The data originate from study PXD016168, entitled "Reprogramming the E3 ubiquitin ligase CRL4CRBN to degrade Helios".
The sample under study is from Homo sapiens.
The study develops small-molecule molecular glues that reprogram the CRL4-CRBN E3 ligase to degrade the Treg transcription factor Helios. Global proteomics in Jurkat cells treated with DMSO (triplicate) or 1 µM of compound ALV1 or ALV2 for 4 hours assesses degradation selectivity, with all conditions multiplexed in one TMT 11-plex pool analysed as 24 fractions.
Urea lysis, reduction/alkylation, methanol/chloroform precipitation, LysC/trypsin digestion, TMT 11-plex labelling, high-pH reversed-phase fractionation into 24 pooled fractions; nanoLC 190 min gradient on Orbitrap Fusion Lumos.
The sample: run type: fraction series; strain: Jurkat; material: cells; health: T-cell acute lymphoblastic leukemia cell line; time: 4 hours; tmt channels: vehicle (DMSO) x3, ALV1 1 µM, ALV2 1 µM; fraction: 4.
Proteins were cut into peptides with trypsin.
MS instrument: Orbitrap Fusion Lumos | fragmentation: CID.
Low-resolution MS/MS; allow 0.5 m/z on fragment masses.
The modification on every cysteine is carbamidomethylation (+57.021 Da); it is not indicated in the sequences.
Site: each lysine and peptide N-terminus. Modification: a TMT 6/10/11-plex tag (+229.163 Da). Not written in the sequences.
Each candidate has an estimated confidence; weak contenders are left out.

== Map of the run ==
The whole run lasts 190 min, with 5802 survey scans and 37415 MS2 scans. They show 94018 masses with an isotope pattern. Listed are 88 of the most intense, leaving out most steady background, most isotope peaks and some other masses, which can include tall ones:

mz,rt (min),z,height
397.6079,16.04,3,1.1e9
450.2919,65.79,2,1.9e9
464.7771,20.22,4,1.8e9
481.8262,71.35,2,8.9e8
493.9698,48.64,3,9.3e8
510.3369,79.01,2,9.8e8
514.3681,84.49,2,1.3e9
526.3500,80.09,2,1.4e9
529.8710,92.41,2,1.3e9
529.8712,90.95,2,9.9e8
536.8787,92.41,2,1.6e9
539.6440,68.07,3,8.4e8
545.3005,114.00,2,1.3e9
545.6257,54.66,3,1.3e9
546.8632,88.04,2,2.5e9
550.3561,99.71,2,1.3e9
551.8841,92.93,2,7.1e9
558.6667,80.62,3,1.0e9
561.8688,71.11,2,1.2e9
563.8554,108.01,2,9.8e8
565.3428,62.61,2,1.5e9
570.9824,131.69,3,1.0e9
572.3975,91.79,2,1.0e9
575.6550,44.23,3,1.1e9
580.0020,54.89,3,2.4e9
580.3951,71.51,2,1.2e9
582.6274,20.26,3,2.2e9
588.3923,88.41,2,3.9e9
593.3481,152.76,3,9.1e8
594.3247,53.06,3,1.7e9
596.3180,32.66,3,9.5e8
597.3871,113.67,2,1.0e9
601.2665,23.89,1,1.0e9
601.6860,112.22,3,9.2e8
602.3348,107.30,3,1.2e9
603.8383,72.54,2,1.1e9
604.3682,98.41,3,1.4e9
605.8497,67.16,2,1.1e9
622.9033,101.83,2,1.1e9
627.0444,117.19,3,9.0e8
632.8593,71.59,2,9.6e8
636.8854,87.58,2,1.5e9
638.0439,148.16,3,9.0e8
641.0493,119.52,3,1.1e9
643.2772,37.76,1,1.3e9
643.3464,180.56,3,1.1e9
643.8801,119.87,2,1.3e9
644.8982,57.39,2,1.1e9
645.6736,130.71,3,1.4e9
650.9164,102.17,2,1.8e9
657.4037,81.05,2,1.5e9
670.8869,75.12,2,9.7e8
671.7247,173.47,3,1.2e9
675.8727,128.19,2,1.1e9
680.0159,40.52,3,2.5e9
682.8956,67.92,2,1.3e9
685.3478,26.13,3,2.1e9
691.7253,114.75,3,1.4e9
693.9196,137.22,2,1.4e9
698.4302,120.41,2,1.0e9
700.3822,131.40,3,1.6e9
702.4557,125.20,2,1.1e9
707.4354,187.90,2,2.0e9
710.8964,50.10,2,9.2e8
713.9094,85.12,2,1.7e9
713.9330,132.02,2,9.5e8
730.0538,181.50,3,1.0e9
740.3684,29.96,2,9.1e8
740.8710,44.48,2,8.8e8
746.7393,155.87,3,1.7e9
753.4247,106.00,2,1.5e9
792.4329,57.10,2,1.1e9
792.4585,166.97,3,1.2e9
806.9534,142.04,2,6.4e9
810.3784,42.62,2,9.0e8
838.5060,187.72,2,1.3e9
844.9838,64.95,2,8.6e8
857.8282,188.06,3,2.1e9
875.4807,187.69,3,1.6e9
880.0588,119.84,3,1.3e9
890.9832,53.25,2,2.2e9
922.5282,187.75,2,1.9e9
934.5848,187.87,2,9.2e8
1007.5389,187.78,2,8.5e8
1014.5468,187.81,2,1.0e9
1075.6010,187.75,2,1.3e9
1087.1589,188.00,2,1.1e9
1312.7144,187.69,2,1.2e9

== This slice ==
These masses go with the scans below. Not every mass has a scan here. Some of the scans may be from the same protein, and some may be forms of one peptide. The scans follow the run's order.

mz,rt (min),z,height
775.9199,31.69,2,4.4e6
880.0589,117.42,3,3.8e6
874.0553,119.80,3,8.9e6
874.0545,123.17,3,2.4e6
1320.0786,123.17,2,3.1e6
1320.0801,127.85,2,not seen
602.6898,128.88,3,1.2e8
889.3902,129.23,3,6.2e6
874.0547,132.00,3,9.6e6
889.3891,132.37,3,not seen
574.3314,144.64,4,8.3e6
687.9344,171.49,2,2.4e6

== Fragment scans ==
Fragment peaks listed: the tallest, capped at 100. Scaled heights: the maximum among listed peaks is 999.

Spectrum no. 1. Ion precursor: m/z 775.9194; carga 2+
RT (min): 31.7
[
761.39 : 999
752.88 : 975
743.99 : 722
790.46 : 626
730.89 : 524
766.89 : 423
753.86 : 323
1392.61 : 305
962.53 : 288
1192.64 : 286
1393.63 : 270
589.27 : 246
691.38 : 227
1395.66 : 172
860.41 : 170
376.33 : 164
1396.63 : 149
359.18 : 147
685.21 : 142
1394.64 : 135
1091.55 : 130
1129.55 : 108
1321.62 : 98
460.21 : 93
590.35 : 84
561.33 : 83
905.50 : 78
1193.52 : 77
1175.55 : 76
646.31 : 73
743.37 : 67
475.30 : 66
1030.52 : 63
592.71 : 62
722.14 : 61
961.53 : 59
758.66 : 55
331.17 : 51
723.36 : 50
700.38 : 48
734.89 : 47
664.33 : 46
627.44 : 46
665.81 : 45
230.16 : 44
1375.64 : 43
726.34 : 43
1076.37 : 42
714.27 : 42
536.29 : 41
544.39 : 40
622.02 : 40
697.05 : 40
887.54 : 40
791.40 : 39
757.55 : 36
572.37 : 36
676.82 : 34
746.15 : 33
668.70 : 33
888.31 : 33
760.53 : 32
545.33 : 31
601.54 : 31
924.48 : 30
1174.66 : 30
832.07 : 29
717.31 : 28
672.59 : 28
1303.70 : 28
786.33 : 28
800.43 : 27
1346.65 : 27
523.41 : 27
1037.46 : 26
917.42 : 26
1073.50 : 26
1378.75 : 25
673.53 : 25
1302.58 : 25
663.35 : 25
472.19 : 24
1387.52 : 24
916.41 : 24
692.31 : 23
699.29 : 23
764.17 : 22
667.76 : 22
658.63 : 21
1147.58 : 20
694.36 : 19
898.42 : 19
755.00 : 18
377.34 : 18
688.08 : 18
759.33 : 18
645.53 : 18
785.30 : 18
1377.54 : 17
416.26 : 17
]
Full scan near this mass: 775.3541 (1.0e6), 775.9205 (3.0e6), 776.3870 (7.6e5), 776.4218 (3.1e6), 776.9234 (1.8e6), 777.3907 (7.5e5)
Peak assignments: a1 331.17; b1 359.18; y1 376.33; y1 iso1 377.34; b2 460.21; y2 475.30; a3 561.33; y3-18 572.37; b3 589.27; y3 590.35; b4 646.31; y4 691.38; y4 iso1 692.31; b5-18 743.37; b5 761.39; p-18^2 766.89; y5 790.46; y5 iso1 791.40; b6 860.41; y6-18 887.54; y6 905.50; b7 961.53; y7 962.53; y8-18 1073.50; y8 1091.55; a9 1147.58; y9-18 1174.66; y9 1192.64; y9 iso1 1193.52
Plausible peptides:
1. ETEGDVTS(+27.99)VK (90%)
Source protein: T-complex protein 1 subunit theta (CCT8, P50990)

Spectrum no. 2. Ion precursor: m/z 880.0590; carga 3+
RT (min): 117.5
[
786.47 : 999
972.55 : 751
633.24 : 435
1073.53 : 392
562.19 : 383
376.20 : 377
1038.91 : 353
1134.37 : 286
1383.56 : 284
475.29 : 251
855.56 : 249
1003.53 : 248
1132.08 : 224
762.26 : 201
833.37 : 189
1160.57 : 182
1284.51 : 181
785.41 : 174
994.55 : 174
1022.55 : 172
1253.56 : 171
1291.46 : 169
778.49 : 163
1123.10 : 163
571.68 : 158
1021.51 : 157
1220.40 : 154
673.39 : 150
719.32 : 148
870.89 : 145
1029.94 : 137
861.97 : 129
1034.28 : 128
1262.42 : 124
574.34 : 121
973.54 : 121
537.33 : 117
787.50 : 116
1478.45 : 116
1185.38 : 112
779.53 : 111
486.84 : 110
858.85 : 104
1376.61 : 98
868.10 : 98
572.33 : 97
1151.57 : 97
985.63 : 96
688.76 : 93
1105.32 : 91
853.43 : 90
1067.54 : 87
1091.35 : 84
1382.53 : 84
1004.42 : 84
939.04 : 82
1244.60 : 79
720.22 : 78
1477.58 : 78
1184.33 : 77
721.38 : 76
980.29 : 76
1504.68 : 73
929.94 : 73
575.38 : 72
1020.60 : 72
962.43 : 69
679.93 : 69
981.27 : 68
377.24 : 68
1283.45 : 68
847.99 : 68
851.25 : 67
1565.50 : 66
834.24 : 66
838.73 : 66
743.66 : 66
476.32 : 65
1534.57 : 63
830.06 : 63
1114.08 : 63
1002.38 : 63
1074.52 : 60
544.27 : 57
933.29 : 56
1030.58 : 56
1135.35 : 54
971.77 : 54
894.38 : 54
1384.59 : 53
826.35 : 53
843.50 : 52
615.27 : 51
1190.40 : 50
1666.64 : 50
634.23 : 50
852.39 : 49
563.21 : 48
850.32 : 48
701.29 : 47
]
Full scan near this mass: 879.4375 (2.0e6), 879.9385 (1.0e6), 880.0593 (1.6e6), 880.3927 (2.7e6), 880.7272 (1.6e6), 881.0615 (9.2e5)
Peak assignments: y4 376.20; y4 iso1 377.24; b7^2 537.33; y6 562.19; y6 iso1 563.21; b3 572.33; y7-18 615.27; y7 633.24; y7 iso1 634.23; b4 673.39; y8 762.26; b5 786.47; b5 iso1 787.50; b13-18^2 830.06; y9 833.37; y9 iso1 834.24; b14-18^2 894.38; b15-18^2 929.94; b15^2 939.04; y10 962.43; b6 972.55; b6 iso1 973.54; b16-18^2 994.55; b16^2 1003.53; b17-18^2 1029.94; b17^2 1038.91; b18^2 1067.54; b7 1073.53; b7 iso1 1074.52; b19-18^2 1123.10; b19^2 1132.08; y12 1134.37; y12 iso1 1135.35; b20-18^2 1151.57; b8 1160.57; b22^2 1253.56; y13 1262.42; b10 1376.61; y15 1478.45; b11 1504.68; y16 1565.50; y17 1666.64
Plausible peptides:
1. DNLTLWTSDTQGDEAEAGEGGEN (99%)
Source protein: 14-3-3 protein zeta/delta (YWHAZ, P63104)

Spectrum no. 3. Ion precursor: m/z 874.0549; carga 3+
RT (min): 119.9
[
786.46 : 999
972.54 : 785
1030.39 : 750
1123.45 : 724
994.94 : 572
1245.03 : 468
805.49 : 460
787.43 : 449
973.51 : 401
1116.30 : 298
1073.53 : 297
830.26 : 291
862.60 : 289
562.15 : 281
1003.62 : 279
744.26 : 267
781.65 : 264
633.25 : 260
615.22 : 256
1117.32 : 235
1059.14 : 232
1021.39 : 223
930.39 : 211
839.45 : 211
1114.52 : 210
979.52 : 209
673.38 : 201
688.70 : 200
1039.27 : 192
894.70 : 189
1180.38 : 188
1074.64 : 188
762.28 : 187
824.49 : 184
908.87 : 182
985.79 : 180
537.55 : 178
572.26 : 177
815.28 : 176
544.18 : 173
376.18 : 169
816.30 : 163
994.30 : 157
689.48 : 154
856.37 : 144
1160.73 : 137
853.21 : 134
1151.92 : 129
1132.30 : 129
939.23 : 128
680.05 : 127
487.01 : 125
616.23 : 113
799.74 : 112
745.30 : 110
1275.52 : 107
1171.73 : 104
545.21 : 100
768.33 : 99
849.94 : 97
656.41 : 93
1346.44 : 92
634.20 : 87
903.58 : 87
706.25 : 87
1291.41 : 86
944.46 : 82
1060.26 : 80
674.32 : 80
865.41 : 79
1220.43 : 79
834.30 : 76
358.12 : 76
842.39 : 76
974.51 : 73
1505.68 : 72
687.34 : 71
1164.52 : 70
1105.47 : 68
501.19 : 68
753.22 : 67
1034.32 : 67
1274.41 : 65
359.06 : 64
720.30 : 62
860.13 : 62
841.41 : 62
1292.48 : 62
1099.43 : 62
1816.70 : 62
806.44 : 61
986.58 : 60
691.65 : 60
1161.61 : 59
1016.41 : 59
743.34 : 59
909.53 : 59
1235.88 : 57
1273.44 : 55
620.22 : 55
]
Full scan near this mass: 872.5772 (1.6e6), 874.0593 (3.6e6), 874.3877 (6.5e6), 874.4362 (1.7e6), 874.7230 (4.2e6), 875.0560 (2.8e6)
Peak assignments: no assignments
Plausible peptides: unknown

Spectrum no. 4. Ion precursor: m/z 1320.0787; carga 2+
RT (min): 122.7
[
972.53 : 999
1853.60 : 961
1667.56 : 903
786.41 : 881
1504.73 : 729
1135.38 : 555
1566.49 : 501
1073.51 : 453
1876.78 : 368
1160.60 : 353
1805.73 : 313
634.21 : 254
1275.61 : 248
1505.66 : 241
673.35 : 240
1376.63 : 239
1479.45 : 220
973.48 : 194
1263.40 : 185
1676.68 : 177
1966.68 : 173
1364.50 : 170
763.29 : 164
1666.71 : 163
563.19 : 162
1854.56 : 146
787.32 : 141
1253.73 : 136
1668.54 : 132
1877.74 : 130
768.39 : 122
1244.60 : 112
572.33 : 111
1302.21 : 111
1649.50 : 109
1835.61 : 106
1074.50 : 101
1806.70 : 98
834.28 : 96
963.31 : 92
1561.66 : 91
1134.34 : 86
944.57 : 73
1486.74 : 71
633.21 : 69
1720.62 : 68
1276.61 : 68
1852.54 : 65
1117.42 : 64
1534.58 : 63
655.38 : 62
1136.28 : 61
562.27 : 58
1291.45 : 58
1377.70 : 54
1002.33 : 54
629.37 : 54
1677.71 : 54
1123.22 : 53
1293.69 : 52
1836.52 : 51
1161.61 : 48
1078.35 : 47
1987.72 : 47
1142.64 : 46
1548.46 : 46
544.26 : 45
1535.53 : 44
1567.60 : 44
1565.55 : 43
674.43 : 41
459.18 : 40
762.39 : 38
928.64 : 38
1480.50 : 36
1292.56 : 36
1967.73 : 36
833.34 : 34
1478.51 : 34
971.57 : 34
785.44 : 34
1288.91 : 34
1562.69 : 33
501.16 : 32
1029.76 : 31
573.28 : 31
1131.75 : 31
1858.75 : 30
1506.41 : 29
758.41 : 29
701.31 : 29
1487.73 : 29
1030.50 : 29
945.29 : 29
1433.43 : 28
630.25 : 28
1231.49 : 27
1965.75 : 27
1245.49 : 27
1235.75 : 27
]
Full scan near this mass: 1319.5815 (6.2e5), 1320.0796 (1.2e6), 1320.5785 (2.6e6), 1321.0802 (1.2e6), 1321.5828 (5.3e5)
Against scan 2, the neutral mass is about 0.99 Da heavier. The peaks in common include scan 2's b3, b4, b5, b6, b7, b8, b10 and b11.
Peak assignments: b2 459.18; a3 544.26; y6 563.19; b3 572.33; b3 iso1 573.28; y7 634.21; b4-18 655.38; b4 673.35; b4 iso1 674.43; a5 758.41; y8 763.29; b5-18 768.39; b5 786.41; b5 iso1 787.32; y9 834.28; a6 944.57; y10-18 945.29; y10 963.31; b6 972.53; b6 iso1 973.48; b7 1073.51; b7 iso1 1074.50; y11 1078.35; y12-18 1117.42; y12 1135.38; y12 iso1 1136.28; b8-18 1142.64; b8 1160.60; b8 iso1 1161.61; y13 1263.40; b9 1275.61; b9 iso1 1276.61; y14 1364.50; b10 1376.63; b10 iso1 1377.70; y15 1479.45; y15 iso1 1480.50; b11-18 1486.74; b11 1504.73; b11 iso1 1505.66; y16-18 1548.46; b12 1561.66; b12 iso1 1562.69; y16 1566.49; y16 iso1 1567.60; y17-18 1649.50; y17 1667.56; y17 iso1 1668.54; b13 1676.68; b13 iso1 1677.71; b14 1805.73; b14 iso1 1806.70; y18-18 1835.61; y18 1853.60; y18 iso1 1854.56; b15-18 1858.75; b15 1876.78; b15 iso1 1877.74; y19 1966.68; y19 iso1 1967.73
Plausible peptides:
1. DNLTLWTSDTQGDEAEAGEGGEN(+0.98) (80%)
Source protein: 14-3-3 protein zeta/delta (YWHAZ, P63104), if the peptide is right

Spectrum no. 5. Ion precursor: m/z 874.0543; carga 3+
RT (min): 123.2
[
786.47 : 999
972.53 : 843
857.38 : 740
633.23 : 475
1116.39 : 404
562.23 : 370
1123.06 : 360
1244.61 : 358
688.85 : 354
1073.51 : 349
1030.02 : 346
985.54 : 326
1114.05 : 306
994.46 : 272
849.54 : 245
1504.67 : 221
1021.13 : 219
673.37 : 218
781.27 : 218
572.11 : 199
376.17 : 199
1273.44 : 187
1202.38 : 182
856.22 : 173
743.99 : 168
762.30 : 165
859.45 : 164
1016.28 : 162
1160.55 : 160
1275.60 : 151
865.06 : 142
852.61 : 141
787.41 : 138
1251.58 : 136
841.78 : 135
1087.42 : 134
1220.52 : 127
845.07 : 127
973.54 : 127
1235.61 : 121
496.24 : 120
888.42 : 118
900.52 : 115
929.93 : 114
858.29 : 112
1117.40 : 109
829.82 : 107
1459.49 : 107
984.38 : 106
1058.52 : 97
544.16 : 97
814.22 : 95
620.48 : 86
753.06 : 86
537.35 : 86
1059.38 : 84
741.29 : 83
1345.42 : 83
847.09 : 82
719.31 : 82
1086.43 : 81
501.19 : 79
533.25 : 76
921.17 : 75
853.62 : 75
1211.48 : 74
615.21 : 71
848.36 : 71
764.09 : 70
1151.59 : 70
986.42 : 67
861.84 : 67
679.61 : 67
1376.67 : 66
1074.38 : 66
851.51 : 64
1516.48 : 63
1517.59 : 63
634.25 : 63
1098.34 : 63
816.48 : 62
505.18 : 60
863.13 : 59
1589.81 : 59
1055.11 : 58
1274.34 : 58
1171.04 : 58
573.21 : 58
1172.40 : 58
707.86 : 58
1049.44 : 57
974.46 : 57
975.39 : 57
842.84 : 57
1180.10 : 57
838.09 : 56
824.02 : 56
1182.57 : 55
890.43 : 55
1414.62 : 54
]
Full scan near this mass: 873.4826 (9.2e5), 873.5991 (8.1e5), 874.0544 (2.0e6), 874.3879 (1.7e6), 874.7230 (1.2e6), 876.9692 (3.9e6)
Against scan 2, this peptide measures about 18.01 Da lighter. Recurring here: scan 2's b7, b8, b10, b11, y4, y6, y7 and y8. Moved by the same mass, divided by the ion's charge: scan 2's b15^2 to 929.93, b16^2 to 994.46, b17^2 to 1030.02, b18^2 to 1058.52, b19^2 to 1123.06.
Peak assignments: y4 376.17; y5 505.18; y6-18 544.16; y6 562.23; y7-18 615.21; y7 633.23; y7 iso1 634.25; b4 673.37; b10^2 688.85; b11-18^2 743.99; b11^2 753.06; y8 762.30; b12^2 781.27; b5 786.47; b5 iso1 787.41; b13^2 829.82; b15^2 929.93; b6 972.53; b6 iso1 973.54; b16-18^2 985.54; b16^2 994.46; b17-18^2 1021.13; b17^2 1030.02; b18-18^2 1049.44; b18^2 1058.52; b7 1073.51; b7 iso1 1074.38; y12-18 1098.34; b19-18^2 1114.05; y12 1116.39; y12 iso1 1117.40; b19^2 1123.06; b20^2 1151.59; b8 1160.55; b21-18^2 1171.04; b21^2 1180.10; b22-18^2 1235.61; b22^2 or y13 1244.61; b9 1275.60; y14 1345.42; b10 1376.67; b11 1504.67
Plausible peptides:
1. DNLTLWTSDTQGD(-18.01)EAEAGEGGEN (75%)
2. DNLTLWTSDT(-18.01)QGDEAEAGEGGEN (5%)
These differ only in where the modification sits.
Source protein: 14-3-3 protein zeta/delta (YWHAZ, P63104), if the peptide is right

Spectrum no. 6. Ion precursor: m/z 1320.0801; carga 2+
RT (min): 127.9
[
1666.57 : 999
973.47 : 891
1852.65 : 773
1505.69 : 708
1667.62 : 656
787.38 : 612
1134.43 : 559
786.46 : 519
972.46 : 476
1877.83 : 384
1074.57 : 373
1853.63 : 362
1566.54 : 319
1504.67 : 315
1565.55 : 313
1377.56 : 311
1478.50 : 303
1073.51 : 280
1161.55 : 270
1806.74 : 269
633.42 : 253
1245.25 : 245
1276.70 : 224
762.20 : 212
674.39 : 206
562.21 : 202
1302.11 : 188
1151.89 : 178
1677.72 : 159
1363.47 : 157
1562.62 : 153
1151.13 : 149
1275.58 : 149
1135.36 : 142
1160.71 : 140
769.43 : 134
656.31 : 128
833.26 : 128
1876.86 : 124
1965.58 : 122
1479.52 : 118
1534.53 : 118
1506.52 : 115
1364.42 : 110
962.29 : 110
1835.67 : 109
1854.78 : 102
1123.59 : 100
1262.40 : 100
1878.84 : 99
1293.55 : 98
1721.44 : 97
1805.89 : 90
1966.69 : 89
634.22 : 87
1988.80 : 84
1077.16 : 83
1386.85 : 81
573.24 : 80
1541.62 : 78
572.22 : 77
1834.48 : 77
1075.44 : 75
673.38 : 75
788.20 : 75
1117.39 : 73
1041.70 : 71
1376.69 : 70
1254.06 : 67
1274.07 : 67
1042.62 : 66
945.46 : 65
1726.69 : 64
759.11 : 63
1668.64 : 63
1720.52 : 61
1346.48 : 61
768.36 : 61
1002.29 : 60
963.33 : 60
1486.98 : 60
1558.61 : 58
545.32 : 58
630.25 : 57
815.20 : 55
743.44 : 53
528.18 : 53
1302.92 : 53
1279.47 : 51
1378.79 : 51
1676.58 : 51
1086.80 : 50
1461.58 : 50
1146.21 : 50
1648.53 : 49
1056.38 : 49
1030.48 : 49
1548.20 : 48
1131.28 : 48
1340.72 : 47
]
Compared with scan 2, the neutral mass is about 0.99 Da heavier. Recurring here: scan 2's y8, y9, y10, y12, y13, y15, y16 and y17.
Peak assignments: a3 545.32; y6 562.21; b3 573.24; b4-18 656.31; b4 674.39; y8 762.20; b5-18 769.43; b5 787.38; b5 iso1 788.20; y9-18 815.20; y9 833.26; a6 945.46; y10 962.29; y10 iso1 963.33; b6 973.47; b7-18 1056.38; b7 1074.57; b7 iso1 1075.44; y12-17 1117.39; y12 1134.43; y12 iso1 1135.36; b8 1161.55; y13 1262.40; b9 1276.70; y14-17 1346.48; y14 1363.47; y14 iso1 1364.42; b10 1377.56; y15-17 1461.58; y15 1478.50; y15 iso1 1479.52; b11 1505.69; b11 iso1 1506.52; b12 1562.62; y16 1565.55; y16 iso1 1566.54; y17-18 1648.53; y17 1666.57; y17 iso1 1667.62; b13 1677.72; b14 1806.74; y18-17 1835.67; y18 1852.65; y18 iso1 1853.63; b15 1877.83; b15 iso1 1878.84; b16-18 1988.80
Plausible peptides:
1. DN(+0.98)LTLWTSDTQGDEAEAGEGGEN (90%)
Source protein: 14-3-3 protein zeta/delta (YWHAZ, P63104)

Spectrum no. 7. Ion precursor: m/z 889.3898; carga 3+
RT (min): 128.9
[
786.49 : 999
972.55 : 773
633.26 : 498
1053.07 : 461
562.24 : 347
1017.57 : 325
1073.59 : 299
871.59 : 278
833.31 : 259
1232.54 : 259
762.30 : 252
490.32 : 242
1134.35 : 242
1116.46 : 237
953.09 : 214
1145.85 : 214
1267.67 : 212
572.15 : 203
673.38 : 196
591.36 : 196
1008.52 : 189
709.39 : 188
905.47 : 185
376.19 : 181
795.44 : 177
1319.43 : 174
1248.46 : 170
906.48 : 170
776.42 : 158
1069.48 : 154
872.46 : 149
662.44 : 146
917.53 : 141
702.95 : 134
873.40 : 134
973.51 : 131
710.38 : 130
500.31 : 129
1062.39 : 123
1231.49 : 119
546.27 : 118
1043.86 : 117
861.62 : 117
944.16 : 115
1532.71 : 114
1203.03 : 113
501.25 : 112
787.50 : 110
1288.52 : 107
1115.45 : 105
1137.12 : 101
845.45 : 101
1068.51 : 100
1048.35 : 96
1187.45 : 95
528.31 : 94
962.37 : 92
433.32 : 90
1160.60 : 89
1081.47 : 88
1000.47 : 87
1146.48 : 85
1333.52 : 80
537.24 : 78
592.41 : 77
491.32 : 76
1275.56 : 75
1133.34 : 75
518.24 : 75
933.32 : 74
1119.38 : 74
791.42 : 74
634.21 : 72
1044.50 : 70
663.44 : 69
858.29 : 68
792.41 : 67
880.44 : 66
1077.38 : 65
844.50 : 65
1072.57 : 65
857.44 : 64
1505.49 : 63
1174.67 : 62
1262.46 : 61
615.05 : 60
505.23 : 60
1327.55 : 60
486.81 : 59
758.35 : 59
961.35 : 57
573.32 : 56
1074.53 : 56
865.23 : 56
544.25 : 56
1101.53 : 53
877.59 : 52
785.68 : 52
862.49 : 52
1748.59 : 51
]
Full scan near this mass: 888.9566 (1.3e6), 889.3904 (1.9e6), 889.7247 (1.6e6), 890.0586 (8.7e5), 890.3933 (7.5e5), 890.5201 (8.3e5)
Compared with scan 2, the neutral mass is about 27.99 Da heavier. Shared peaks include scan 2's y4, y6, y7, y8, y9, y10, y12 and y13. Moved by the same mass, divided by the ion's charge: scan 2's b11 to 1532.71, b15^2 to 953.09, b16^2 to 1017.57, b17^2 to 1053.07, b18^2 to 1081.47.
Peak assignments: y4 376.19; y5 505.23; y6 562.24; y7 633.26; y7 iso1 634.21; b4 673.38; y8 762.30; b5 786.49; b5 iso1 787.50; b12^2 795.44; y9 833.31; b14^2 917.53; b15-18^2 944.16; b15^2 953.09; y10 962.37; b6 972.55; b6 iso1 973.51; b16-18^2 1008.52; b16^2 1017.57; b17^2 1053.07; b18-18^2 1072.57; b7 1073.59; b7 iso1 1074.53; y11 1077.38; b18^2 1081.47; y12-18 1116.46; y12 1134.35; b19-18^2 1137.12; b19^2 1146.48; b8 1160.60; b20^2 1174.67; b21^2 1203.03; y13 1262.46; b22^2 1267.67; b9 1275.56; b11 1532.71
Plausible peptides:
1. DNLTLWTSDT(+27.99)QGDEAEAGEGGEN (75%)
2. DNLTLWTS(+27.99)DTQGDEAEAGEGGEN (10%)
These differ only in where the modification sits.
Source protein: 14-3-3 protein zeta/delta (YWHAZ, P63104)

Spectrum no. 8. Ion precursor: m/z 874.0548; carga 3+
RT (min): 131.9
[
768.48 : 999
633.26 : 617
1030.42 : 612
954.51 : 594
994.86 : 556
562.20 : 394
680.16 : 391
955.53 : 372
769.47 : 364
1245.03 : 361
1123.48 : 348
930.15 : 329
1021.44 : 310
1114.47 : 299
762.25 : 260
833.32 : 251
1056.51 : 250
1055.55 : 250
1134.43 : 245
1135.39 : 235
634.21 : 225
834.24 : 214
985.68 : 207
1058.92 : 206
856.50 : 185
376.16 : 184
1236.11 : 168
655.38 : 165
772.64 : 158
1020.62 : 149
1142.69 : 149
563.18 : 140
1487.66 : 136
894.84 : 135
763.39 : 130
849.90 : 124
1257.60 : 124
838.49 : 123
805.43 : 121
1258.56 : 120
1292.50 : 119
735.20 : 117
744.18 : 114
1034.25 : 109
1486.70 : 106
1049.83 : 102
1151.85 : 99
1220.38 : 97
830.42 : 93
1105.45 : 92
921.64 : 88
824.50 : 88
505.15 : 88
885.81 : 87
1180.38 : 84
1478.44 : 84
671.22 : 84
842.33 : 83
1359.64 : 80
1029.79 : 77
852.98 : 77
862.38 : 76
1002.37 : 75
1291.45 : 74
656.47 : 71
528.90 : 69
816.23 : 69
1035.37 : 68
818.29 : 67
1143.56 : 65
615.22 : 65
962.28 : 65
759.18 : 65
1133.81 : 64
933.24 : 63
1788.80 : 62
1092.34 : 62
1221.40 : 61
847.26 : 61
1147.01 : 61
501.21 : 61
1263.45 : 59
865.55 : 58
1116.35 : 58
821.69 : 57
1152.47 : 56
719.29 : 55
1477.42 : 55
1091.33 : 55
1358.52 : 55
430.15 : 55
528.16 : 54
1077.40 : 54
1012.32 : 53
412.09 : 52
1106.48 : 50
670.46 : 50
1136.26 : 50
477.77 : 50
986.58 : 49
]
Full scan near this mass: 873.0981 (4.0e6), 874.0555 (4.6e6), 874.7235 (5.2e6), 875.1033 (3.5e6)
Compared with scan 2, this peptide measures about 18.01 Da lighter. Recurring here: scan 2's y4, y6, y7, y8, y9, y10, y12 and y15. Moved by the same mass: scan 2's b4 to 655.38, b5 to 768.48, b6 to 954.51, b7 to 1055.55, b11 to 1486.70.
Peak assignments: y4 376.16; y5 505.15; y6 562.20; y6 iso1 563.18; y7-18 615.22; y7 633.26; y7 iso1 634.21; b4 655.38; b4 iso1 656.47; b11^2 or y8-18 744.18; y8 762.25; y8 iso1 763.39; b5 768.48; b5 iso1 769.47; b12^2 772.64; y9-17 816.23; y9 833.32; b14^2 894.84; b15^2 930.15; b6 954.51; b6 iso1 955.53; y10 962.28; b16-18^2 985.68; b16^2 994.86; b17^2 1030.42; b7 1055.55; b18^2 1058.92; y11 1077.40; y12-18 1116.35; b19^2 1123.48; y12 1134.43; b8 or b20-18^2 1142.69; b20^2 1151.85; b21^2 1180.38; b22^2 1245.03; b9 1257.60; b9 iso1 1258.56; y15 1478.44; b11 1486.70
Plausible peptides:
1. D(-18.01)NLTLWTSDTQGDEAEAGEGGEN (55%)
2. DNLT(-18.01)LWTSDTQGDEAEAGEGGEN (30%)
These differ only in where the modification sits.
Source protein: 14-3-3 protein zeta/delta (YWHAZ, P63104)

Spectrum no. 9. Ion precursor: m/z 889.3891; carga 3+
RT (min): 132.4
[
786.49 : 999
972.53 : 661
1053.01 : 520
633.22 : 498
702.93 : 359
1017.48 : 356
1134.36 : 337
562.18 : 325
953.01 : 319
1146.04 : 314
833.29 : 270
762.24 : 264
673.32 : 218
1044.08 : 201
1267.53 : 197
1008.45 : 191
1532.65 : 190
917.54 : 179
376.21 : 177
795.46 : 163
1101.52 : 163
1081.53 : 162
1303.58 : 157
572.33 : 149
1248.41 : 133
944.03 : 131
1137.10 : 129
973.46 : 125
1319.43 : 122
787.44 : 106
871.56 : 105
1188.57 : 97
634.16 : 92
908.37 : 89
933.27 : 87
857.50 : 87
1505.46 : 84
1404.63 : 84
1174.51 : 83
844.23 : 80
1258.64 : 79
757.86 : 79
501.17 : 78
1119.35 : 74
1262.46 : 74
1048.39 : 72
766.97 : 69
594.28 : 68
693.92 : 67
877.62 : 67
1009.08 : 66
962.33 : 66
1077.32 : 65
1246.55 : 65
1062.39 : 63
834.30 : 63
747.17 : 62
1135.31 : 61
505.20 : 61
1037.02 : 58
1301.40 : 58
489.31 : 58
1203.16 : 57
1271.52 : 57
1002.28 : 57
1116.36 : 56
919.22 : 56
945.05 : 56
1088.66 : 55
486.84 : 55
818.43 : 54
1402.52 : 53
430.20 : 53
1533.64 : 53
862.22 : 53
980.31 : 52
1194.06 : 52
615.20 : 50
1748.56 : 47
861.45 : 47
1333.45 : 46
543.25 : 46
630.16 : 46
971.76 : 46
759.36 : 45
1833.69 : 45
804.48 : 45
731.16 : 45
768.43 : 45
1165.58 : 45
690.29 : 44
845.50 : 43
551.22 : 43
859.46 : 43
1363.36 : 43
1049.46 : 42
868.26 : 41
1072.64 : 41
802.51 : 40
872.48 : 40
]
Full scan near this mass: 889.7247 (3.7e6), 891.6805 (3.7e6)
Compared with scan 2, the neutral mass is about 27.99 Da heavier. Shared peaks include scan 2's y4, y6, y7, y8, y9, y10, y12 and y13. Shifted by that mass, divided by the ion's charge: that scan's b7 to 1101.52, b8 to 1188.57, b10 to 1404.63, b11 to 1532.65, b15^2 to 953.01.
Peak assignments: y4 376.21; y5 505.20; y6 562.18; b3 572.33; y7-18 615.20; y7 633.22; y7 iso1 634.16; b4 673.32; b10^2 702.93; b11-18^2 757.86; y8 762.24; b11^2 766.97; b5-18 768.43; b5 or b12-18^2 786.49; b12^2 795.46; y9 833.29; y9 iso1 834.30; b14-18^2 908.37; b14^2 917.54; b15-18^2 944.03; b15^2 953.01; y10 962.33; b6 972.53; b6 iso1 973.46; b16-18^2 1008.45; b16^2 1017.48; b17-18^2 1044.08; b17^2 1053.01; y11 1077.32; b18^2 1081.53; b7 1101.52; y12-18 1116.36; y12 1134.36; y12 iso1 1135.31; b19-18^2 1137.10; b19^2 1146.04; b20-18^2 1165.58; b20^2 1174.51; b8 1188.57; b21-18^2 1194.06; b21^2 1203.16; b22-18^2 1258.64; y13 1262.46; b22^2 1267.53; b9 1303.58; b10 1404.63; b11 1532.65; b11 iso1 1533.64; b14 1833.69
Plausible peptides:
1. DNLTLWT(+27.99)SDTQGDEAEAGEGGEN (85%)
2. DNLTLWTS(+27.99)DTQGDEAEAGEGGEN (5%)
These differ only in where the modification sits.
Source protein: 14-3-3 protein zeta/delta (YWHAZ, P63104)

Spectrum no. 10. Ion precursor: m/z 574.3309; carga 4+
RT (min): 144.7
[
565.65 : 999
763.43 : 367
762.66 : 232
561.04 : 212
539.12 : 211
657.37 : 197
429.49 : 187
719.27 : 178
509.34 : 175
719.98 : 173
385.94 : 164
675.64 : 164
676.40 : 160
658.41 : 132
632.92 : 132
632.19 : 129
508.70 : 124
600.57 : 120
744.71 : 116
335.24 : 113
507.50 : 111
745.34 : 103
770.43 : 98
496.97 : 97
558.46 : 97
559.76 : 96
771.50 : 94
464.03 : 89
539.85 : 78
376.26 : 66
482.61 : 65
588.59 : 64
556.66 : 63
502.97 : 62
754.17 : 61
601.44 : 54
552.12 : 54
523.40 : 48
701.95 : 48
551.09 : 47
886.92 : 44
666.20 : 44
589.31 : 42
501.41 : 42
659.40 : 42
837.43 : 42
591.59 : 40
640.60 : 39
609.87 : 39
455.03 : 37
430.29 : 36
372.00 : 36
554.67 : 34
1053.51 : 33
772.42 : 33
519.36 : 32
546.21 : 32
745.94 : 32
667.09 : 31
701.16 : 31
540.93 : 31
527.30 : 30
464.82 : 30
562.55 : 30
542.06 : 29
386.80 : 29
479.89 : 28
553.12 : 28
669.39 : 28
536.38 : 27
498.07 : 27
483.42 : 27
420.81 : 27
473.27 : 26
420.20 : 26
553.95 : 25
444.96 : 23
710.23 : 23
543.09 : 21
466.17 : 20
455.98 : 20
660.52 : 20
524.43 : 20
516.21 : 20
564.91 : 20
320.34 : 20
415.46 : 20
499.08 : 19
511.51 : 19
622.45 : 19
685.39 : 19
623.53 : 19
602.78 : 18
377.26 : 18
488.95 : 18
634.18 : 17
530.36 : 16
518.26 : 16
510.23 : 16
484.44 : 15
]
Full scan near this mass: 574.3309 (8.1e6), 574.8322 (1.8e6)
Peak assignments: y1 376.26; y1 iso1 377.26; b7^2 429.49; b9-18^2 507.50; y12^3 508.70; y2 523.40; y2 iso1 524.43; y7^2 539.12; b10^2 559.76; y14^3 565.65; b11-18^2 or b4 600.57; y9^2 632.19; b5 657.37; y10^2 675.64; y11^2 719.27; y12^2 762.66; b14^2 763.43; b6 770.43
Plausible peptides:
1. ILGSGISSSSVLHGM(+15.99)VFK isolated at M+1 (99%)
Source protein: T-complex protein 1 subunit theta (CCT8, P50990)

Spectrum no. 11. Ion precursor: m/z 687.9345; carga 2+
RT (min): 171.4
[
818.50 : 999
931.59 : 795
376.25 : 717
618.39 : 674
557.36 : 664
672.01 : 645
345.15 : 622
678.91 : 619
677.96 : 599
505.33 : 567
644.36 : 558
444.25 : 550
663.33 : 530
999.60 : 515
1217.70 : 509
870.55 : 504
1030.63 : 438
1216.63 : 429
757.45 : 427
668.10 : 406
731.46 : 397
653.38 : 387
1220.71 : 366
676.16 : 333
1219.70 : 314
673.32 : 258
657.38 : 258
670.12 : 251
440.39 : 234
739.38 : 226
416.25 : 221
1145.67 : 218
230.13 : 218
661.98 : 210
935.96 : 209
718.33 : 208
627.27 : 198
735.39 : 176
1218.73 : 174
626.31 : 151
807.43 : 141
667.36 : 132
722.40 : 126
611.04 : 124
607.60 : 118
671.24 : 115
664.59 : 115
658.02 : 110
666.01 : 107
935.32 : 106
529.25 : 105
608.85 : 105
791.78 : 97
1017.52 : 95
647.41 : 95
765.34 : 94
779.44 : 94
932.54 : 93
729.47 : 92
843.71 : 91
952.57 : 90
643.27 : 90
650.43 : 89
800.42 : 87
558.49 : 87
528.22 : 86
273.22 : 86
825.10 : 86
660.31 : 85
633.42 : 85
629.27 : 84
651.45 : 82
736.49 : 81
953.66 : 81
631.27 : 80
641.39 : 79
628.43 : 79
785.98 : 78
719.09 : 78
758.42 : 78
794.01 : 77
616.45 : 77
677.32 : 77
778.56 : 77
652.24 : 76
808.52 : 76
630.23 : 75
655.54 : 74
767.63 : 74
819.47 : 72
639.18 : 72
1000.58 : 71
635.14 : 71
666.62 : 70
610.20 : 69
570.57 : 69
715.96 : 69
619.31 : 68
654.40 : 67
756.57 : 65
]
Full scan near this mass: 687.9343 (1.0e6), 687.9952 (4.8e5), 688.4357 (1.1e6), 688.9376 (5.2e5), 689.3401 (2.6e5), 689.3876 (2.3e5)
Peak assignments: b1 345.15; y1 376.25; a2 416.25; b2 444.25; y2 505.33; a3 529.25; b3 557.36; b3 iso1 558.49; a4 616.45; y3 618.39; y3 iso1 619.31; b4-18 626.31; b4 644.36; p-18^2 678.91; a5 729.47; y4 731.46; b5-18 739.38; b5 757.45; b5 iso1 758.42; y5 818.50; y5 iso1 819.47; b6 870.55; y6 931.59; y6 iso1 932.54; b7 999.60; b7 iso1 1000.58; y7 1030.63
Plausible peptides:
1. DVLSLLEK (99%)
Source protein: 14-3-3 protein zeta/delta (YWHAZ, P63104)

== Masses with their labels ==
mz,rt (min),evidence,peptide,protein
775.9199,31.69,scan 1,ETEGDVTS(+27.99)VK,CCT8
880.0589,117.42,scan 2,DNLTLWTSDTQGDEAEAGEGGEN,YWHAZ
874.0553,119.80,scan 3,unassigned,-
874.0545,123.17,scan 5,DNLTLWTSDTQGD(-18.01)EAEAGEGGEN (uncertain),"YWHAZ, if the peptide is right"
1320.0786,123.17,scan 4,DNLTLWTSDTQGDEAEAGEGGEN(+0.98) (uncertain),"YWHAZ, if the peptide is right"
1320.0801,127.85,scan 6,DN(+0.98)LTLWTSDTQGDEAEAGEGGEN,YWHAZ
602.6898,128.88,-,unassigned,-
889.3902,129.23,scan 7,DNLTLWTSDT(+27.99)QGDEAEAGEGGEN (site uncertain),YWHAZ
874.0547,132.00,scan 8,D(-18.01)NLTLWTSDTQGDEAEAGEGGEN (site uncertain),YWHAZ
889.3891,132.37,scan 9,DNLTLWT(+27.99)SDTQGDEAEAGEGGEN (site uncertain),YWHAZ
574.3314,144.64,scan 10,ILGSGISSSSVLHGM(+15.99)VFK isolated at M+1,CCT8
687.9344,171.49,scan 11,DVLSLLEK,YWHAZ

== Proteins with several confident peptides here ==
- Scans 1 and 10: 2 peptides of T-complex protein 1 subunit theta (CCT8, P50990). These scans cover residues 207-224 and 226-235 of its 548 residues.
- Scans 2, 6, 7, 8, 9 and 11: 2 peptides of 14-3-3 protein zeta/delta (YWHAZ, P63104). These scans cover residues 96-103 and 223-245 of its 245 residues. Scans 4 and 5 may belong here too.